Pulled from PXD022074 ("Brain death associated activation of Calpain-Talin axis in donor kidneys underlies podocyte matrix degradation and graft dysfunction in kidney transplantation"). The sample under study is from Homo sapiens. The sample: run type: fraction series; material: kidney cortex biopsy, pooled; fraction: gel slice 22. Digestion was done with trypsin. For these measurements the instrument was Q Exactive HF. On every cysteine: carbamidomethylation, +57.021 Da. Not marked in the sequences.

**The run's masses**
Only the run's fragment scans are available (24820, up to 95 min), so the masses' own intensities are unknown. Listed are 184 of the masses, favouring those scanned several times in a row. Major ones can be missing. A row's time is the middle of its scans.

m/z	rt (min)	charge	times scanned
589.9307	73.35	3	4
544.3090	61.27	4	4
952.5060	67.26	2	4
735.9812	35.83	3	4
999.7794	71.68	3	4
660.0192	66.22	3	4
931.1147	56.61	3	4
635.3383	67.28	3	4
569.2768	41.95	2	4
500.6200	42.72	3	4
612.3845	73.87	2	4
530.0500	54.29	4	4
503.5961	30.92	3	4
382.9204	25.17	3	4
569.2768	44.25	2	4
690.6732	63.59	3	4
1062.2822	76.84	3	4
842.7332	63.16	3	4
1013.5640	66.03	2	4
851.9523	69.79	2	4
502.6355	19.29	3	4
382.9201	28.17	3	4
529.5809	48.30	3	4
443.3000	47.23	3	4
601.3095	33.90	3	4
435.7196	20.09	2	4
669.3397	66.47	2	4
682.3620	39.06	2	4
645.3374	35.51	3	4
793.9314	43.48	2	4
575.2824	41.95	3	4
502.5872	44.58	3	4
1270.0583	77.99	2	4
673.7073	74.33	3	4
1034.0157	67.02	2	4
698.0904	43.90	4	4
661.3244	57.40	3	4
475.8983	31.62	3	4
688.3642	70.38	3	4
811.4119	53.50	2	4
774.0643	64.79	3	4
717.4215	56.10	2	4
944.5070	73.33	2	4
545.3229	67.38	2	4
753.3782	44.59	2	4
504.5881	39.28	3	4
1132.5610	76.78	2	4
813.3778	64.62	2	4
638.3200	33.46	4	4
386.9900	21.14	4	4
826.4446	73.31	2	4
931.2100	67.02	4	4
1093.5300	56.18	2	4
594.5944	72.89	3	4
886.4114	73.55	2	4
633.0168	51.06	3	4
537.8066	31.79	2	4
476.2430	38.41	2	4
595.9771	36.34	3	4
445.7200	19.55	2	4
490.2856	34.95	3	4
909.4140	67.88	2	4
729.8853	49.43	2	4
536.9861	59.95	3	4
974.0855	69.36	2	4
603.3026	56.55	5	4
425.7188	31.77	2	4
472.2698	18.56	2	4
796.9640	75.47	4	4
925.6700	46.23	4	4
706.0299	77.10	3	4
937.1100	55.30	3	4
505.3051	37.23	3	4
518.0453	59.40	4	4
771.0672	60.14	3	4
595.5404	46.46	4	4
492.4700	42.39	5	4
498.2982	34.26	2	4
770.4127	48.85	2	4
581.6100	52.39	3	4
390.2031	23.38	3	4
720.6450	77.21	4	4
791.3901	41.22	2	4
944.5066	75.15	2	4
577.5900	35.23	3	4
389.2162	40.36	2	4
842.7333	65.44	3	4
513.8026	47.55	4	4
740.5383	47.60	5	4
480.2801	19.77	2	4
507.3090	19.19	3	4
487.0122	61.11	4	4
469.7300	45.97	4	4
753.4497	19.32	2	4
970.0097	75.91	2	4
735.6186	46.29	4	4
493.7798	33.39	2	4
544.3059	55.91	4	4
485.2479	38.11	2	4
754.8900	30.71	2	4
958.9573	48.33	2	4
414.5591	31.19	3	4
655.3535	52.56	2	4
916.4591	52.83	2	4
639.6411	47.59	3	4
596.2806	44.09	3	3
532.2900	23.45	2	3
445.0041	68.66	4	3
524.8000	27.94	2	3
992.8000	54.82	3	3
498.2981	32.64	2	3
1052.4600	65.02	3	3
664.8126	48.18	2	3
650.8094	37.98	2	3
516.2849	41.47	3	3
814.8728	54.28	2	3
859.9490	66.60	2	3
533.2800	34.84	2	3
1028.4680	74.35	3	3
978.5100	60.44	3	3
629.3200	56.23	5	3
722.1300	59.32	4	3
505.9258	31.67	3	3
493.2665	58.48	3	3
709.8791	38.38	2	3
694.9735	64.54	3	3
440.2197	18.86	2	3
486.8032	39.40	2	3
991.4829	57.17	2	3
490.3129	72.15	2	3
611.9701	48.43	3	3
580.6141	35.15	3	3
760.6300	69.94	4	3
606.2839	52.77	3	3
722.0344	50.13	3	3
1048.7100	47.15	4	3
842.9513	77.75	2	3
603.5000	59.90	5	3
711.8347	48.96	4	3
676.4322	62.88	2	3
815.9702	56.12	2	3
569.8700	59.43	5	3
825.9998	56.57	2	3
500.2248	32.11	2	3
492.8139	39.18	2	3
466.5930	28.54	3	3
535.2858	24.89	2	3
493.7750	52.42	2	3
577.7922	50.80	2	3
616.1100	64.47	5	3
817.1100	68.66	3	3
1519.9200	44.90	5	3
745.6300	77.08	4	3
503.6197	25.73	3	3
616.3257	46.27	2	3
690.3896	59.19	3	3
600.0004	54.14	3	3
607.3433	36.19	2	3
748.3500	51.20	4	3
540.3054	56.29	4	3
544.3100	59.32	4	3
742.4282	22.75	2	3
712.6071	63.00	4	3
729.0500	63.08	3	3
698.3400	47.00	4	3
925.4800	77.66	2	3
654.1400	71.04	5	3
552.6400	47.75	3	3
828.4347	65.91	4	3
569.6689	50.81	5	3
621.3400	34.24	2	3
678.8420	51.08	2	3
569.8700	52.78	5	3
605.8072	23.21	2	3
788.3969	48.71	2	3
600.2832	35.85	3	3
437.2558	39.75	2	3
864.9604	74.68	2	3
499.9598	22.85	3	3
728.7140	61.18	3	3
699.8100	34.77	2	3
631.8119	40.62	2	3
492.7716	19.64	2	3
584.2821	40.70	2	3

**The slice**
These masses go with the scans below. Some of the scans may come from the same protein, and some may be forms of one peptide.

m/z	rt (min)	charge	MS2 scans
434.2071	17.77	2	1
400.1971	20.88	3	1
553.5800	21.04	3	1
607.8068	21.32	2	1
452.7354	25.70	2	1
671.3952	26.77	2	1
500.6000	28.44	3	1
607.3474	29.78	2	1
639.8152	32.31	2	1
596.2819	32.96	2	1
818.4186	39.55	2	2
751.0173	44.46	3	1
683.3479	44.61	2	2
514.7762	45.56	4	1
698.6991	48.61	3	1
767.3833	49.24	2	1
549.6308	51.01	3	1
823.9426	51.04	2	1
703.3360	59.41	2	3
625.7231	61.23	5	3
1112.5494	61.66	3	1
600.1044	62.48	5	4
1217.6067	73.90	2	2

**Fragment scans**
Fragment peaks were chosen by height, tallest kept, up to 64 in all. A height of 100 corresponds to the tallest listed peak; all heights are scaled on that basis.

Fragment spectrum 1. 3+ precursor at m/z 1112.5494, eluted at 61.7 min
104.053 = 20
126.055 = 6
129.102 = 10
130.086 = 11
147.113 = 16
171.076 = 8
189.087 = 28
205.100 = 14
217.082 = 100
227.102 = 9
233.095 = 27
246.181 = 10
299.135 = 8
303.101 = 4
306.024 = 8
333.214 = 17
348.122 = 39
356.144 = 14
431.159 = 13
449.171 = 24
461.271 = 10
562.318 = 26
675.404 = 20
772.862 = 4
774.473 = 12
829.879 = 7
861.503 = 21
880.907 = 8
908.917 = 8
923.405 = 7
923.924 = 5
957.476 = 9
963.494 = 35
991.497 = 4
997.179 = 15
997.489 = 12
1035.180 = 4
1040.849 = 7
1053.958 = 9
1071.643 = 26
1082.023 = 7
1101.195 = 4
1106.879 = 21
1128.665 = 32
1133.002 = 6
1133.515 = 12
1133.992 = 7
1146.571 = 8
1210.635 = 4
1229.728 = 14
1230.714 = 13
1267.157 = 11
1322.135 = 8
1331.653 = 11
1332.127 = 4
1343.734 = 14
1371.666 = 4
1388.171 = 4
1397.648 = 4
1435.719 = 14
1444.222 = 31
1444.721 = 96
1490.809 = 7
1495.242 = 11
Assigned peaks: [(147.11, "y1"), (246.18, "y2"), (333.21, "y3"), (461.27, "y4"), (562.32, "y5"), (675.40, "y6"), (774.47, "y7"), (861.50, "y8"), (1071.64, "y10"), (1128.67, "y11"), (1490.81, "y14"), (1444.22, "y25^2"), (217.08, "b2"), (348.12, "b3"), (449.17, "b4"), (923.41, "b15^2"), (1053.96, "b17^2"), (1133.00, "b19^2"), (129.10, "y1-H2O"), (130.09, "y1-NH3"), (1435.72, "y25-NH3^2"), (431.16, "b4-H2O"), (189.09, "a2"), (1106.88, "precursor-NH3^3"), (205.10, "internal MT-CO"), (227.10, "internal PE"), (233.10, "internal MT"), (356.14, "internal PEE"), (104.05, "imm M"), (1444.72, "y25^2+i")]
Shortlist:
1) SEMTPEELQKREEEEFNTGPLSVLTQSVK | 0.99

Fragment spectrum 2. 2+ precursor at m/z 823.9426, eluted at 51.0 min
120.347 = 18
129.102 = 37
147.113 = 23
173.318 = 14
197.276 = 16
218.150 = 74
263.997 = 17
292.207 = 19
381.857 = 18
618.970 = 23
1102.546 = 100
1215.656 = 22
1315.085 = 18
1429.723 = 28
Assigned peaks: [(147.11, "y1"), (218.15, "y2"), (1102.55, "b9"), (1215.66, "b10"), (1429.72, "b12"), (129.10, "y1-H2O")]
Shortlist:
1) LIDRENFVDIVDAK | 0.90

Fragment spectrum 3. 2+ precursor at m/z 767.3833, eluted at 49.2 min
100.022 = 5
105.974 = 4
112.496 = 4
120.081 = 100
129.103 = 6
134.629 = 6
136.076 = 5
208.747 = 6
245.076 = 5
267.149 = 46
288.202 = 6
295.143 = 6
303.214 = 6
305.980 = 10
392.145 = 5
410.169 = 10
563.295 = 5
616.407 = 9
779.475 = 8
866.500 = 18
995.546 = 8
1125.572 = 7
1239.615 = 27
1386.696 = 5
Assigned peaks: [(303.21, "y2"), (616.41, "y5"), (779.48, "y6"), (866.50, "y7"), (995.55, "y8"), (1239.62, "y10"), (1386.70, "y11"), (295.14, "b2"), (410.17, "b3"), (129.10, "y1-H2O"), (267.15, "a2"), (245.08, "internal DE"), (392.15, "internal FDE"), (120.08, "imm F"), (136.08, "imm Y")]
Shortlist:
1) FFDEESYSLLRK | 0.99

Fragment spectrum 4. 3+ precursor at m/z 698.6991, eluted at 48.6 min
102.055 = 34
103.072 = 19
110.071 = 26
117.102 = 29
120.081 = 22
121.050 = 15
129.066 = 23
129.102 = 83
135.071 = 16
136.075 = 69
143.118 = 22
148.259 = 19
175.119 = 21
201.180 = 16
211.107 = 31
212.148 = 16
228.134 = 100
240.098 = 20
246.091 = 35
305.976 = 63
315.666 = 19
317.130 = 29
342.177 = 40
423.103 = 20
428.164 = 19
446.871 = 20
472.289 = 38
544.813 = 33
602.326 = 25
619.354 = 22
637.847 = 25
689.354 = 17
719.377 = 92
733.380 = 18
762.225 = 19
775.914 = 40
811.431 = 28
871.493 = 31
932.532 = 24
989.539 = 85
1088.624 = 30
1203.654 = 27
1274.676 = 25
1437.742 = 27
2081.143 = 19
Assigned peaks: [(175.12, "y1"), (472.29, "y4"), (619.35, "y5"), (932.53, "y8"), (989.54, "y9"), (1088.62, "y10"), (544.81, "y10^2"), (1203.65, "y11"), (602.33, "y11^2"), (1274.68, "y12"), (637.85, "y12^2"), (1437.74, "y13"), (719.38, "y13^2"), (775.91, "y14^2"), (811.43, "y15^2"), (228.13, "b2"), (342.18, "b3"), (211.11, "b2-NH3"), (246.09, "internal NM"), (317.13, "internal NMA"), (120.08, "imm F"), (136.08, "imm Y")]
Shortlist:
1) VQNMALYADVGGKQFPVTR | 0.99

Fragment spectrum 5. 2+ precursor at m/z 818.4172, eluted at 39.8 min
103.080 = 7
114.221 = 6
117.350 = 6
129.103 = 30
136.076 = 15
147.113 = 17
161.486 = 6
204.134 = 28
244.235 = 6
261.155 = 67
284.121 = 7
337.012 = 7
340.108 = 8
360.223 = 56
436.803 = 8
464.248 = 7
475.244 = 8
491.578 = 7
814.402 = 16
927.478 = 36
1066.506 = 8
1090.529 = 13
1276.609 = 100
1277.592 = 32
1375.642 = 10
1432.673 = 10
Assigned peaks: [(147.11, "y1"), (204.13, "y2"), (261.16, "y3"), (360.22, "y4"), (475.24, "y5"), (814.40, "b7"), (927.48, "b8"), (464.25, "b8^2"), (1090.53, "b9"), (1276.61, "b11"), (1432.67, "b13"), (129.10, "y1-H2O"), (136.08, "imm Y")]
Shortlist:
1) NRVQNMALYADVGGK | 0.99

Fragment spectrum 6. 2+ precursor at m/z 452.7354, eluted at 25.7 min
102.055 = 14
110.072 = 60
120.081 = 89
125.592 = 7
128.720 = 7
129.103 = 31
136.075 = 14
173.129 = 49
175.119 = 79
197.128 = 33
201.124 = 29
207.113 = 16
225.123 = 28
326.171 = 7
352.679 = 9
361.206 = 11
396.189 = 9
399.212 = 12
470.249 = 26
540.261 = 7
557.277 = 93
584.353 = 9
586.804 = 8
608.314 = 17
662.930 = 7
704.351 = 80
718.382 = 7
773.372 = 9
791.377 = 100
Assigned peaks: [(175.12, "y1"), (399.21, "y3"), (470.25, "y4"), (557.28, "y5"), (704.35, "y6"), (352.68, "y6^2"), (791.38, "y7"), (396.19, "y7^2"), (201.12, "b2"), (540.26, "y5-NH3"), (773.37, "y7-H2O"), (173.13, "a2"), (110.07, "imm H"), (120.08, "imm F")]
Shortlist:
1) ISFSASHR | 0.99

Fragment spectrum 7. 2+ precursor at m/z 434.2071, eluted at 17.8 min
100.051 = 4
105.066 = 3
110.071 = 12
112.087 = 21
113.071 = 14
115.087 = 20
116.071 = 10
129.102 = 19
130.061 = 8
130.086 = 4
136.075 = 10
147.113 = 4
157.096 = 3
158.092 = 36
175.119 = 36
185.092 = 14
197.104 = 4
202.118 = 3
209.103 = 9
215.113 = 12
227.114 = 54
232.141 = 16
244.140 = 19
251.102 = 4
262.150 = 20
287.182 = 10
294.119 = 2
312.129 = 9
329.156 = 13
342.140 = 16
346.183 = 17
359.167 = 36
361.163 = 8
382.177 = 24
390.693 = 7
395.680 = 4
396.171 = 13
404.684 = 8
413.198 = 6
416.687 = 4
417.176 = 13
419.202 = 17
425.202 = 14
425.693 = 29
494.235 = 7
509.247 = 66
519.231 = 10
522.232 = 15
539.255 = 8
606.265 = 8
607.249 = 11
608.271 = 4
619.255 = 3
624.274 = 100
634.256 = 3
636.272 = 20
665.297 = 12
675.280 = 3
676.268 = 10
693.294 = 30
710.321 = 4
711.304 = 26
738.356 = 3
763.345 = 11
Assigned peaks: [(175.12, "y1"), (232.14, "y2"), (346.18, "y3"), (509.25, "y4"), (624.27, "y5"), (390.69, "y6^2"), (244.14, "b2"), (359.17, "b3"), (522.23, "b4"), (636.27, "b5"), (693.29, "b6"), (158.09, "y1-NH3"), (215.11, "y2-NH3"), (329.16, "y3-NH3"), (606.27, "y5-H2O"), (607.25, "y5-NH3"), (763.35, "y6-NH3"), (382.18, "y6-NH3^2"), (227.11, "b2-NH3"), (342.14, "b3-NH3"), (675.28, "b6-H2O"), (676.27, "b6-NH3"), (494.24, "a4"), (665.30, "a6"), (425.20, "precursor-H2O^2"), (425.69, "precursor-NH3^2"), (112.09, "imm R-NH3"), (136.08, "imm Y")]
Shortlist:
1) SRDYNGR | 0.99

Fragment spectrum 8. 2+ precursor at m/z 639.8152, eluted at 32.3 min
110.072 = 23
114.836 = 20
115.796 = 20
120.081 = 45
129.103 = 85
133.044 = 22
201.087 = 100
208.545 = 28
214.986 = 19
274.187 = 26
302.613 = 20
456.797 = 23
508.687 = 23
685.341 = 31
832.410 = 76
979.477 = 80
Assigned peaks: [(685.34, "y6"), (832.41, "y7"), (979.48, "y8"), (201.09, "b2"), (110.07, "imm H"), (120.08, "imm F")]
Shortlist:
1) EAVFFQSHSAR | 0.90

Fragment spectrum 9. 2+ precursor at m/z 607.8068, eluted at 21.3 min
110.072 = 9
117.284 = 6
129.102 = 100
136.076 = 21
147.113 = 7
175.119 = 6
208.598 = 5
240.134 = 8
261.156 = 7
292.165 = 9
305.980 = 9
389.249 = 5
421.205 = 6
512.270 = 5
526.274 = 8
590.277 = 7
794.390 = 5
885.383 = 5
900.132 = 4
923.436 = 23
Assigned peaks: [(147.11, "y1"), (261.16, "y2"), (389.25, "y3"), (794.39, "y6"), (923.44, "y7"), (526.27, "y8^2"), (292.17, "b2"), (421.21, "b3"), (129.10, "y1-H2O"), (136.08, "imm Y")]
Shortlist:
1) YKEEFEKNK | 0.99

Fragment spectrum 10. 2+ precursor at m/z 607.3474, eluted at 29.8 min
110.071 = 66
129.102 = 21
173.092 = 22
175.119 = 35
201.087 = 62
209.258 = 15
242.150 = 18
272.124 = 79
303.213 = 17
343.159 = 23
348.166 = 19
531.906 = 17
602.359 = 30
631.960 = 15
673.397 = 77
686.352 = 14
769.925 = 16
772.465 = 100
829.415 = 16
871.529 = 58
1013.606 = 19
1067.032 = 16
Assigned peaks: [(175.12, "y1"), (303.21, "y2"), (602.36, "y5"), (673.40, "y6"), (772.47, "y7"), (871.53, "y8"), (1013.61, "y10"), (201.09, "b2"), (272.12, "b3"), (343.16, "b4"), (173.09, "a2"), (242.15, "internal AAV")]
Shortlist:
1) AEAAVVAVAEKR | 0.99

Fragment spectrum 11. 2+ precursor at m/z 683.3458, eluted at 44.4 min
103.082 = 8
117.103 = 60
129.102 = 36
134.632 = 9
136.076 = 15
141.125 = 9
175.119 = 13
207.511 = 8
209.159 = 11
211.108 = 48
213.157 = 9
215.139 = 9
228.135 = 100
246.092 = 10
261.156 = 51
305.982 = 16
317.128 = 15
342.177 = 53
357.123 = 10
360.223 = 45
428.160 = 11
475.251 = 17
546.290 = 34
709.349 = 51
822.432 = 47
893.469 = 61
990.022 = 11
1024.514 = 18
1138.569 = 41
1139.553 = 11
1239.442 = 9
Compared with scan 5, the neutral mass is about 270.14 Da lighter. Recurring here: that scan's y3, y4 and y5.
Assigned peaks: [(261.16, "y3"), (360.22, "y4"), (475.25, "y5"), (546.29, "y6"), (709.35, "y7"), (822.43, "y8"), (893.47, "y9"), (1024.51, "y10"), (1138.57, "y11"), (228.14, "b2"), (342.18, "b3"), (129.10, "y1-H2O"), (211.11, "b2-NH3"), (246.09, "internal NM"), (317.13, "internal NMA"), (136.08, "imm Y")]
Shortlist:
1) VQNMALYADVGGK | 0.99

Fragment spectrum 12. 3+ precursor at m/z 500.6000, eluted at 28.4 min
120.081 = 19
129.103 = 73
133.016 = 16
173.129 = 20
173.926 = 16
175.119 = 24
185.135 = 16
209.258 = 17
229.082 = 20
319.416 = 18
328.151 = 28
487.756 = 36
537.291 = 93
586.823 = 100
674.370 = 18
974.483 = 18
Assigned peaks: [(175.12, "y1"), (487.76, "y9^2"), (537.29, "y10^2"), (586.82, "y11^2"), (229.08, "b2"), (328.15, "b3")]
Shortlist:
1) (+42.01)-ADVVVGKDKGGEQR | 0.90

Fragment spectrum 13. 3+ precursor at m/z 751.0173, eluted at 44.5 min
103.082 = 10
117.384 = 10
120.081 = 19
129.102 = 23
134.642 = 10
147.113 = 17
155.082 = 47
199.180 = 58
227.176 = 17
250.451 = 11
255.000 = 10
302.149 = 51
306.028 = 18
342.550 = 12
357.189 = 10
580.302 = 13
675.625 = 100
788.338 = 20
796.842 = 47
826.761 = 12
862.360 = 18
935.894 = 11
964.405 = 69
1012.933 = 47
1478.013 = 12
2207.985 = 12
Assigned peaks: [(147.11, "y1"), (796.84, "y15^2"), (862.36, "y16^2"), (935.89, "y17^2"), (964.41, "y18^2"), (1012.93, "y19^2"), (675.63, "y19^3"), (227.18, "b2"), (129.10, "y1-H2O"), (199.18, "a2"), (155.08, "internal PG"), (302.15, "internal PGF"), (120.08, "imm F")]
Shortlist:
1) IIPGFMCQGGDFTRHN(+0.98)GTGGK | 0.85
2) other | 0.15

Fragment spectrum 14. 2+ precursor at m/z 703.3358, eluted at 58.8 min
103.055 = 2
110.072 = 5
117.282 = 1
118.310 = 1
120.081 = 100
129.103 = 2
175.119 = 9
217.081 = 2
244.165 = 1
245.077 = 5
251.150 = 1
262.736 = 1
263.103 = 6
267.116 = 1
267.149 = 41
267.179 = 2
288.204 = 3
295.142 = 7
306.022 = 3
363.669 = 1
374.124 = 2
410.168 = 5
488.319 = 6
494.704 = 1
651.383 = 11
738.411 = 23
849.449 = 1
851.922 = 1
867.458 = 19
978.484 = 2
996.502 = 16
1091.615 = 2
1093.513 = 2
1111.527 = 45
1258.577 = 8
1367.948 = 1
Relative to scan 3, this peptide measures about 128.10 Da lighter. The peaks in common include scan 3's b2 and b3. Shifted by that mass: scan 3's y2 to 175.12 (y1 here), y5 to 488.32 (y4 here), y6 to 651.38 (y5 here), y7 to 738.41 (y6 here), y8 to 867.46 (y7 here).
Assigned peaks: [(175.12, "y1"), (288.20, "y2"), (488.32, "y4"), (651.38, "y5"), (738.41, "y6"), (867.46, "y7"), (996.50, "y8"), (1111.53, "y9"), (295.14, "b2"), (410.17, "b3"), (849.45, "y7-H2O"), (978.48, "y8-H2O"), (1093.51, "y9-H2O"), (267.15, "a2"), (217.08, "internal ES"), (245.08, "internal DE"), (263.10, "internal FD"), (120.08, "imm F")]
Shortlist:
1) FFDEESYSLLR | 0.99

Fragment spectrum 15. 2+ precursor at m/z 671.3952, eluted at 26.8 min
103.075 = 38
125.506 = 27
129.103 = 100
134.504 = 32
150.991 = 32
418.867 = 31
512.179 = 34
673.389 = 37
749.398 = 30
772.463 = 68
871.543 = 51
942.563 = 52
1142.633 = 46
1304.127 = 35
Compared with scan 10, the neutral mass is about 128.10 Da heavier. Shared peaks include that scan's y6, y7 and y8.
Assigned peaks: [(673.39, "y6"), (772.46, "y7"), (871.54, "y8"), (942.56, "y9"), (1142.63, "y11")]
Shortlist:
1) KAEAAVVAVAEKR | 0.90

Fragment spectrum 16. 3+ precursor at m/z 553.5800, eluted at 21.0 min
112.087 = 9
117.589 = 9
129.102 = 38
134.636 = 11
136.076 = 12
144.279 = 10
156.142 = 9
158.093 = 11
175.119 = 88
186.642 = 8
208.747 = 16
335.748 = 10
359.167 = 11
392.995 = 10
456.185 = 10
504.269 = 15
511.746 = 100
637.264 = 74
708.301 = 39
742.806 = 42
Assigned peaks: [(175.12, "y1"), (511.75, "y9^2"), (708.30, "y12^2"), (359.17, "b3"), (637.26, "b5"), (742.81, "b13^2"), (158.09, "y1-NH3"), (112.09, "imm R-NH3"), (136.08, "imm Y")]
Shortlist:
1) SRDYN(+0.98)GRNQGGYDR | 0.80
2) other | 0.20

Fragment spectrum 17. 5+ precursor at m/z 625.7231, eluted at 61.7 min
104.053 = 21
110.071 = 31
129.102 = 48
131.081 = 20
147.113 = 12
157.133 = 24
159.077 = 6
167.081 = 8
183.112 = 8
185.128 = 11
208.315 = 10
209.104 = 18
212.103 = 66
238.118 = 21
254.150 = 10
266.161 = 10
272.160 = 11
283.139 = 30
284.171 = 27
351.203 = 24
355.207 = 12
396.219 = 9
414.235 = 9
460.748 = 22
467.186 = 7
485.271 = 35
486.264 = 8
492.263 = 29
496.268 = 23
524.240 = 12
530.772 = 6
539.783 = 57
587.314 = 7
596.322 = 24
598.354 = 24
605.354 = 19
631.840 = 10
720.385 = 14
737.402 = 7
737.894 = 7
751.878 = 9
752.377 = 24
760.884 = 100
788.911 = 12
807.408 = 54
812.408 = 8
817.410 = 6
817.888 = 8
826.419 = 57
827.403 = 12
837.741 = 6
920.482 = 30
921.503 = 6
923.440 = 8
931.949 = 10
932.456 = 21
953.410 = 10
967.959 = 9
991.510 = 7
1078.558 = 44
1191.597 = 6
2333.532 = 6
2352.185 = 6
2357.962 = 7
Assigned peaks: [(147.11, "y1"), (284.17, "y2"), (355.21, "y3"), (492.26, "y4"), (605.35, "y5"), (720.39, "y6"), (807.41, "y7"), (920.48, "y8"), (460.75, "y8^2"), (496.27, "y9^2"), (1078.56, "y10"), (539.78, "y10^2"), (631.84, "y12^2"), (737.40, "y14^2"), (414.24, "b4"), (485.27, "b5"), (598.35, "b6"), (596.32, "b12^2"), (760.88, "b15^2"), (826.42, "b16^2"), (931.95, "b18^2"), (129.10, "y1-H2O"), (266.16, "y2-H2O"), (530.77, "y10-H2O^2"), (396.22, "b4-H2O"), (587.31, "b12-H2O^2"), (751.88, "b15-H2O^2"), (752.38, "b15-NH3^2"), (817.41, "b16-H2O^2"), (817.89, "b16-NH3^2"), (923.44, "b18-NH3^2"), (131.08, "internal SA-CO"), (157.13, "internal AL-CO"), (159.08, "internal SA"), (185.13, "internal AL"), (209.10, "internal AH"), (212.10, "internal PN"), (254.15, "internal ALS-H2O"), (272.16, "internal ALS"), (283.14, "internal PNA"), (467.19, "internal HVDD"), (104.05, "imm M"), (110.07, "imm H"), (932.46, "b18^2+i")]
Shortlist:
1) KVADALTNAVAHVDDMPNALSALSDLHAHK | 0.99

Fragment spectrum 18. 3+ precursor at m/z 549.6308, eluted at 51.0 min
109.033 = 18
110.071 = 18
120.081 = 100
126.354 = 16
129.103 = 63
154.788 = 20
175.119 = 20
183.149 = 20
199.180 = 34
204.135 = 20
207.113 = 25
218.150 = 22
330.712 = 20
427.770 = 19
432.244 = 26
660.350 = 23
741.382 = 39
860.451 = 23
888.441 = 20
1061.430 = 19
Assigned peaks: [(218.15, "y2"), (432.24, "y4"), (660.35, "y6"), (741.38, "b6"), (888.44, "b7"), (129.10, "y1-H2O"), (199.18, "a2"), (860.45, "a7"), (120.08, "imm F")]
Shortlist:
1) LIDRENFVDIVDAK | 0.90

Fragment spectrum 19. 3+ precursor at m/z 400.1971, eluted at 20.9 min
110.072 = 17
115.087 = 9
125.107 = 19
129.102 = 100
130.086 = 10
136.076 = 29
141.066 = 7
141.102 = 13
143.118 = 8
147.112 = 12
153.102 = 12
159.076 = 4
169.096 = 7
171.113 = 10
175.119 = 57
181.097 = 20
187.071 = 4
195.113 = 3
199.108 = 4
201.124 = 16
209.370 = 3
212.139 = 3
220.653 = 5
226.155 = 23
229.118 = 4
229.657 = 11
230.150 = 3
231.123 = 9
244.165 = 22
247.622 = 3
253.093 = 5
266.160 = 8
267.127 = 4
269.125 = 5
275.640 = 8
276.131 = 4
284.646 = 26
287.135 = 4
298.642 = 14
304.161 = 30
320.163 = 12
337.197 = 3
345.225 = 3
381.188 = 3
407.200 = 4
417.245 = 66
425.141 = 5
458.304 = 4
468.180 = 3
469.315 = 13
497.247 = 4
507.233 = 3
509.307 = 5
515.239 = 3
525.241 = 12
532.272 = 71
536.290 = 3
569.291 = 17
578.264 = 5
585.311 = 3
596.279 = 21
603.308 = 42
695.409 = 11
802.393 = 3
Assigned peaks: [(175.12, "y1"), (304.16, "y2"), (417.25, "y3"), (532.27, "y4"), (603.31, "y5"), (266.16, "b2"), (381.19, "b3"), (525.24, "b5"), (596.28, "b6"), (298.64, "b6^2"), (287.14, "y2-NH3"), (507.23, "b5-H2O"), (578.26, "b6-H2O"), (497.25, "a5"), (159.08, "internal AD-CO"), (187.07, "internal AD"), (201.12, "internal DL-CO"), (229.12, "internal DL"), (253.09, "internal HD"), (110.07, "imm H")]
Shortlist:
1) KHDSGAADLER | 0.99

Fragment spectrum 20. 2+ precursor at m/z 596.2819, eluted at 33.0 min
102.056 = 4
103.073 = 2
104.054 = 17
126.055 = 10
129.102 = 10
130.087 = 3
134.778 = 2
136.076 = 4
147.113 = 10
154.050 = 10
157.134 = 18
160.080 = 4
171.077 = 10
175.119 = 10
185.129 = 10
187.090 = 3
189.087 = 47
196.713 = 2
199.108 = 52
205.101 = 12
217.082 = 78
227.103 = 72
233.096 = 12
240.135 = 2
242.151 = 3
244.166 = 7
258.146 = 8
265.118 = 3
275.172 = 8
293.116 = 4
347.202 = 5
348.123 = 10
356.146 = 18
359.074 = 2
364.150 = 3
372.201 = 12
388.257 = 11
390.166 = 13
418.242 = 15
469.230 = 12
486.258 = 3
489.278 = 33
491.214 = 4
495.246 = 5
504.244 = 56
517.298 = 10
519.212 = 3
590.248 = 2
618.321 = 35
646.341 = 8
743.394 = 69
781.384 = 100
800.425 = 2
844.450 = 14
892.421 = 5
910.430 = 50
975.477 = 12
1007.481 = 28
Relative to scan 1, this peptide measures about 2144.08 Da lighter. The peaks in common include that scan's b2, b3 and y1.
Assigned peaks: [(147.11, "y1"), (275.17, "y2"), (388.26, "y3"), (517.30, "y4"), (646.34, "y5"), (743.39, "y6"), (372.20, "y6^2"), (844.45, "y7"), (975.48, "y8"), (217.08, "b2"), (348.12, "b3"), (129.10, "y1-H2O"), (130.09, "y1-NH3"), (258.15, "y2-NH3"), (189.09, "a2"), (356.15, "internal PEE"), (469.23, "internal PEEL"), (102.06, "imm E"), (104.05, "imm M")]
Shortlist:
1) SEMTPEELQK | 0.99

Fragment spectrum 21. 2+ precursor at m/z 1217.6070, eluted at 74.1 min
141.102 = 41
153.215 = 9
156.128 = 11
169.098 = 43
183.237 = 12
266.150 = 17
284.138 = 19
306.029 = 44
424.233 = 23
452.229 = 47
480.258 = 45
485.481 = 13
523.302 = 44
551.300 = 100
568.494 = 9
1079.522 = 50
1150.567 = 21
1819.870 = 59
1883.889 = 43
Assigned peaks: [(1079.52, "y10"), (1150.57, "y11"), (1883.89, "y18"), (169.10, "b2"), (266.15, "b3"), (452.23, "b4"), (551.30, "b5"), (141.10, "a2"), (424.23, "a4"), (523.30, "a5"), (284.14, "internal PW"), (480.26, "internal PPWV")]
Shortlist:
1) APPWVPAM(+15.99)GFTLAPSLGCFVGSR | 0.90

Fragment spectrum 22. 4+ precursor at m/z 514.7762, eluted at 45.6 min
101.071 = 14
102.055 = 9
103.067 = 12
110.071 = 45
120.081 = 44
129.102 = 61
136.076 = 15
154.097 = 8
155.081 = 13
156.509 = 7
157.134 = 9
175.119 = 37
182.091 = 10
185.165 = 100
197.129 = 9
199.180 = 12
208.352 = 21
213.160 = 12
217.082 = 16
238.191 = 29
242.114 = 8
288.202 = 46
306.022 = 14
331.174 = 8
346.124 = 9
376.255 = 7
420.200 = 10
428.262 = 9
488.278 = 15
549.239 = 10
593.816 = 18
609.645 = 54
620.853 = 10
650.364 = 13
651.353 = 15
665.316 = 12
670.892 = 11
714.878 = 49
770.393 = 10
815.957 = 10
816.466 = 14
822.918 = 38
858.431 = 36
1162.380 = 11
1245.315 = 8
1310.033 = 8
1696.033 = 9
Assigned peaks: [(175.12, "y1"), (288.20, "y2"), (488.28, "y4"), (651.35, "y5"), (593.82, "y9^2"), (650.36, "y10^2"), (714.88, "y11^2"), (822.92, "y13^2"), (858.43, "y14^2"), (213.16, "b2"), (770.39, "y6-H2O"), (185.17, "a2"), (217.08, "internal SE"), (346.12, "internal SEE"), (101.07, "imm Q"), (102.06, "imm E"), (110.07, "imm H"), (136.08, "imm Y")]
Shortlist:
1) LVQASEELLREHYAELR | 0.99

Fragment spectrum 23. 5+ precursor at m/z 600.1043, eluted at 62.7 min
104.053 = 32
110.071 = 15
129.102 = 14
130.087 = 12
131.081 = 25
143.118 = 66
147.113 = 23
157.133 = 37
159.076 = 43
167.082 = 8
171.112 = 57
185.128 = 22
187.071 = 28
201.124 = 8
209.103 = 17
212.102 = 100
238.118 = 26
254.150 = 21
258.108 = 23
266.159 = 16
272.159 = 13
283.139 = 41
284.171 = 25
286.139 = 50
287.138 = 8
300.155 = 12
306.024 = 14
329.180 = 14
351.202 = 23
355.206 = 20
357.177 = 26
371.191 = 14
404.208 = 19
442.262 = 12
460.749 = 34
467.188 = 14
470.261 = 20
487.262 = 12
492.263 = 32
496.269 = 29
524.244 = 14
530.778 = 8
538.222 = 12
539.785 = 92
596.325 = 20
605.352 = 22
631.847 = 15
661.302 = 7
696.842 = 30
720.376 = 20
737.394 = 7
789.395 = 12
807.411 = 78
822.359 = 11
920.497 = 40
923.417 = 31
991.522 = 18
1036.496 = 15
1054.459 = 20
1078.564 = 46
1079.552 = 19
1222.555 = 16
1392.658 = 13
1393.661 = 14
Relative to scan 17, this peptide measures about 128.09 Da lighter. The peaks in common include scan 17's y7, y8, y8^2, y9^2, y10, y10^2, y12^2 and y14^2. Shifted by that mass, divided by the ion's charge: that scan's b4 to 286.14 (b3 here), b5 to 357.18 (b4 here), b6 to 470.26 (b5 here), b15^2 to 696.84 (b14^2 here).
Assigned peaks: [(147.11, "y1"), (284.17, "y2"), (355.21, "y3"), (492.26, "y4"), (605.35, "y5"), (720.38, "y6"), (807.41, "y7"), (404.21, "y7^2"), (920.50, "y8"), (460.75, "y8^2"), (991.52, "y9"), (496.27, "y9^2"), (1078.56, "y10"), (539.79, "y10^2"), (596.33, "y11^2"), (631.85, "y12^2"), (737.39, "y14^2"), (171.11, "b2"), (286.14, "b3"), (357.18, "b4"), (470.26, "b5"), (1392.66, "b14"), (696.84, "b14^2"), (129.10, "y1-H2O"), (130.09, "y1-NH3"), (266.16, "y2-H2O"), (789.40, "y7-H2O"), (487.26, "y9-H2O^2"), (530.78, "y10-H2O^2"), (143.12, "a2"), (329.18, "a4"), (442.26, "a5"), (131.08, "internal SA-CO"), (157.13, "internal AL-CO"), (159.08, "internal SA"), (185.13, "internal AL"), (187.07, "internal AD"), (201.12, "internal LS"), (209.10, "internal AH"), (212.10, "internal PN"), (254.15, "internal ALS-H2O"), (258.11, "internal ADA"), (272.16, "internal ALS"), (283.14, "internal PNA"), (300.16, "internal DAL"), (371.19, "internal ADAL"), (467.19, "internal HVDD"), (104.05, "imm M"), (110.07, "imm H"), (1393.66, "b14+i")]
Shortlist:
1) VADALTNAVAHVDDMPNALSALSDLHAHK | 0.99

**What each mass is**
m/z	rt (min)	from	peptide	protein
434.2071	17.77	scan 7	SRDYNGR	RBM3
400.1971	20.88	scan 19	KHDSGAADLER	HYPK
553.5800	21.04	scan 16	SRDYN(+0.98)GRNQGGYDR (uncertain)	RBM3, if the peptide is right
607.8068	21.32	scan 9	YKEEFEKNK	LASP1
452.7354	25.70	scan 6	ISFSASHR	PTS
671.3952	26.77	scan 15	KAEAAVVAVAEKR	SELENOH
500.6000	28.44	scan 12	(+42.01)-ADVVVGKDKGGEQR	CHRAC1
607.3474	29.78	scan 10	AEAAVVAVAEKR	SELENOH
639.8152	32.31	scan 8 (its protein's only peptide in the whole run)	EAVFFQSHSAR	POLR2I (rests on one peptide)
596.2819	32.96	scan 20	SEMTPEELQK	SNRPD2
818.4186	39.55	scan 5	NRVQNMALYADVGGK	SSR4
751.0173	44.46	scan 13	IIPGFMCQGGDFTRHN(+0.98)GTGGK	PPIA
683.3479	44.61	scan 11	VQNMALYADVGGK	SSR4
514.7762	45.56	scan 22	LVQASEELLREHYAELR	NME3
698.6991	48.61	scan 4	VQNMALYADVGGKQFPVTR	SSR4
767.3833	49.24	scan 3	FFDEESYSLLRK	SSR4
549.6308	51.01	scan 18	LIDRENFVDIVDAK	COA1
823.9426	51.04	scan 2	LIDRENFVDIVDAK	COA1
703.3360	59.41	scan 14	FFDEESYSLLR	SSR4
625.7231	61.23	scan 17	KVADALTNAVAHVDDMPNALSALSDLHAHK	HBA1 (or a close relative)
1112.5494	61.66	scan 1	SEMTPEELQKREEEEFNTGPLSVLTQSVK	SNRPD2
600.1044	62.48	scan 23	VADALTNAVAHVDDMPNALSALSDLHAHK	HBA1 (or a close relative)
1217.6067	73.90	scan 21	APPWVPAM(+15.99)GFTLAPSLGCFVGSR	TSPO

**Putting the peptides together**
- Scans 1 and 20: 2 peptides of Small nuclear ribonucleoprotein Sm D2 (SNRPD2, P62316). These scans cover residues 9-37 of its 118 residues.
- Scans 3, 4, 5, 11 and 14: 5 peptides of Translocon-associated protein subunit delta (SSR4, P51571). These scans cover residues 59-79 and 106-117 of its 173 residues.
- Scans 10 and 15: 2 peptides of Selenoprotein H (SELENOH, Q8IZQ5). These scans cover residues 9-21 of its 122 residues.
- Scans 17 and 23: 2 peptides of Hemoglobin subunit alpha (HBA1, P69905). These scans cover residues 62-91 of its 142 residues.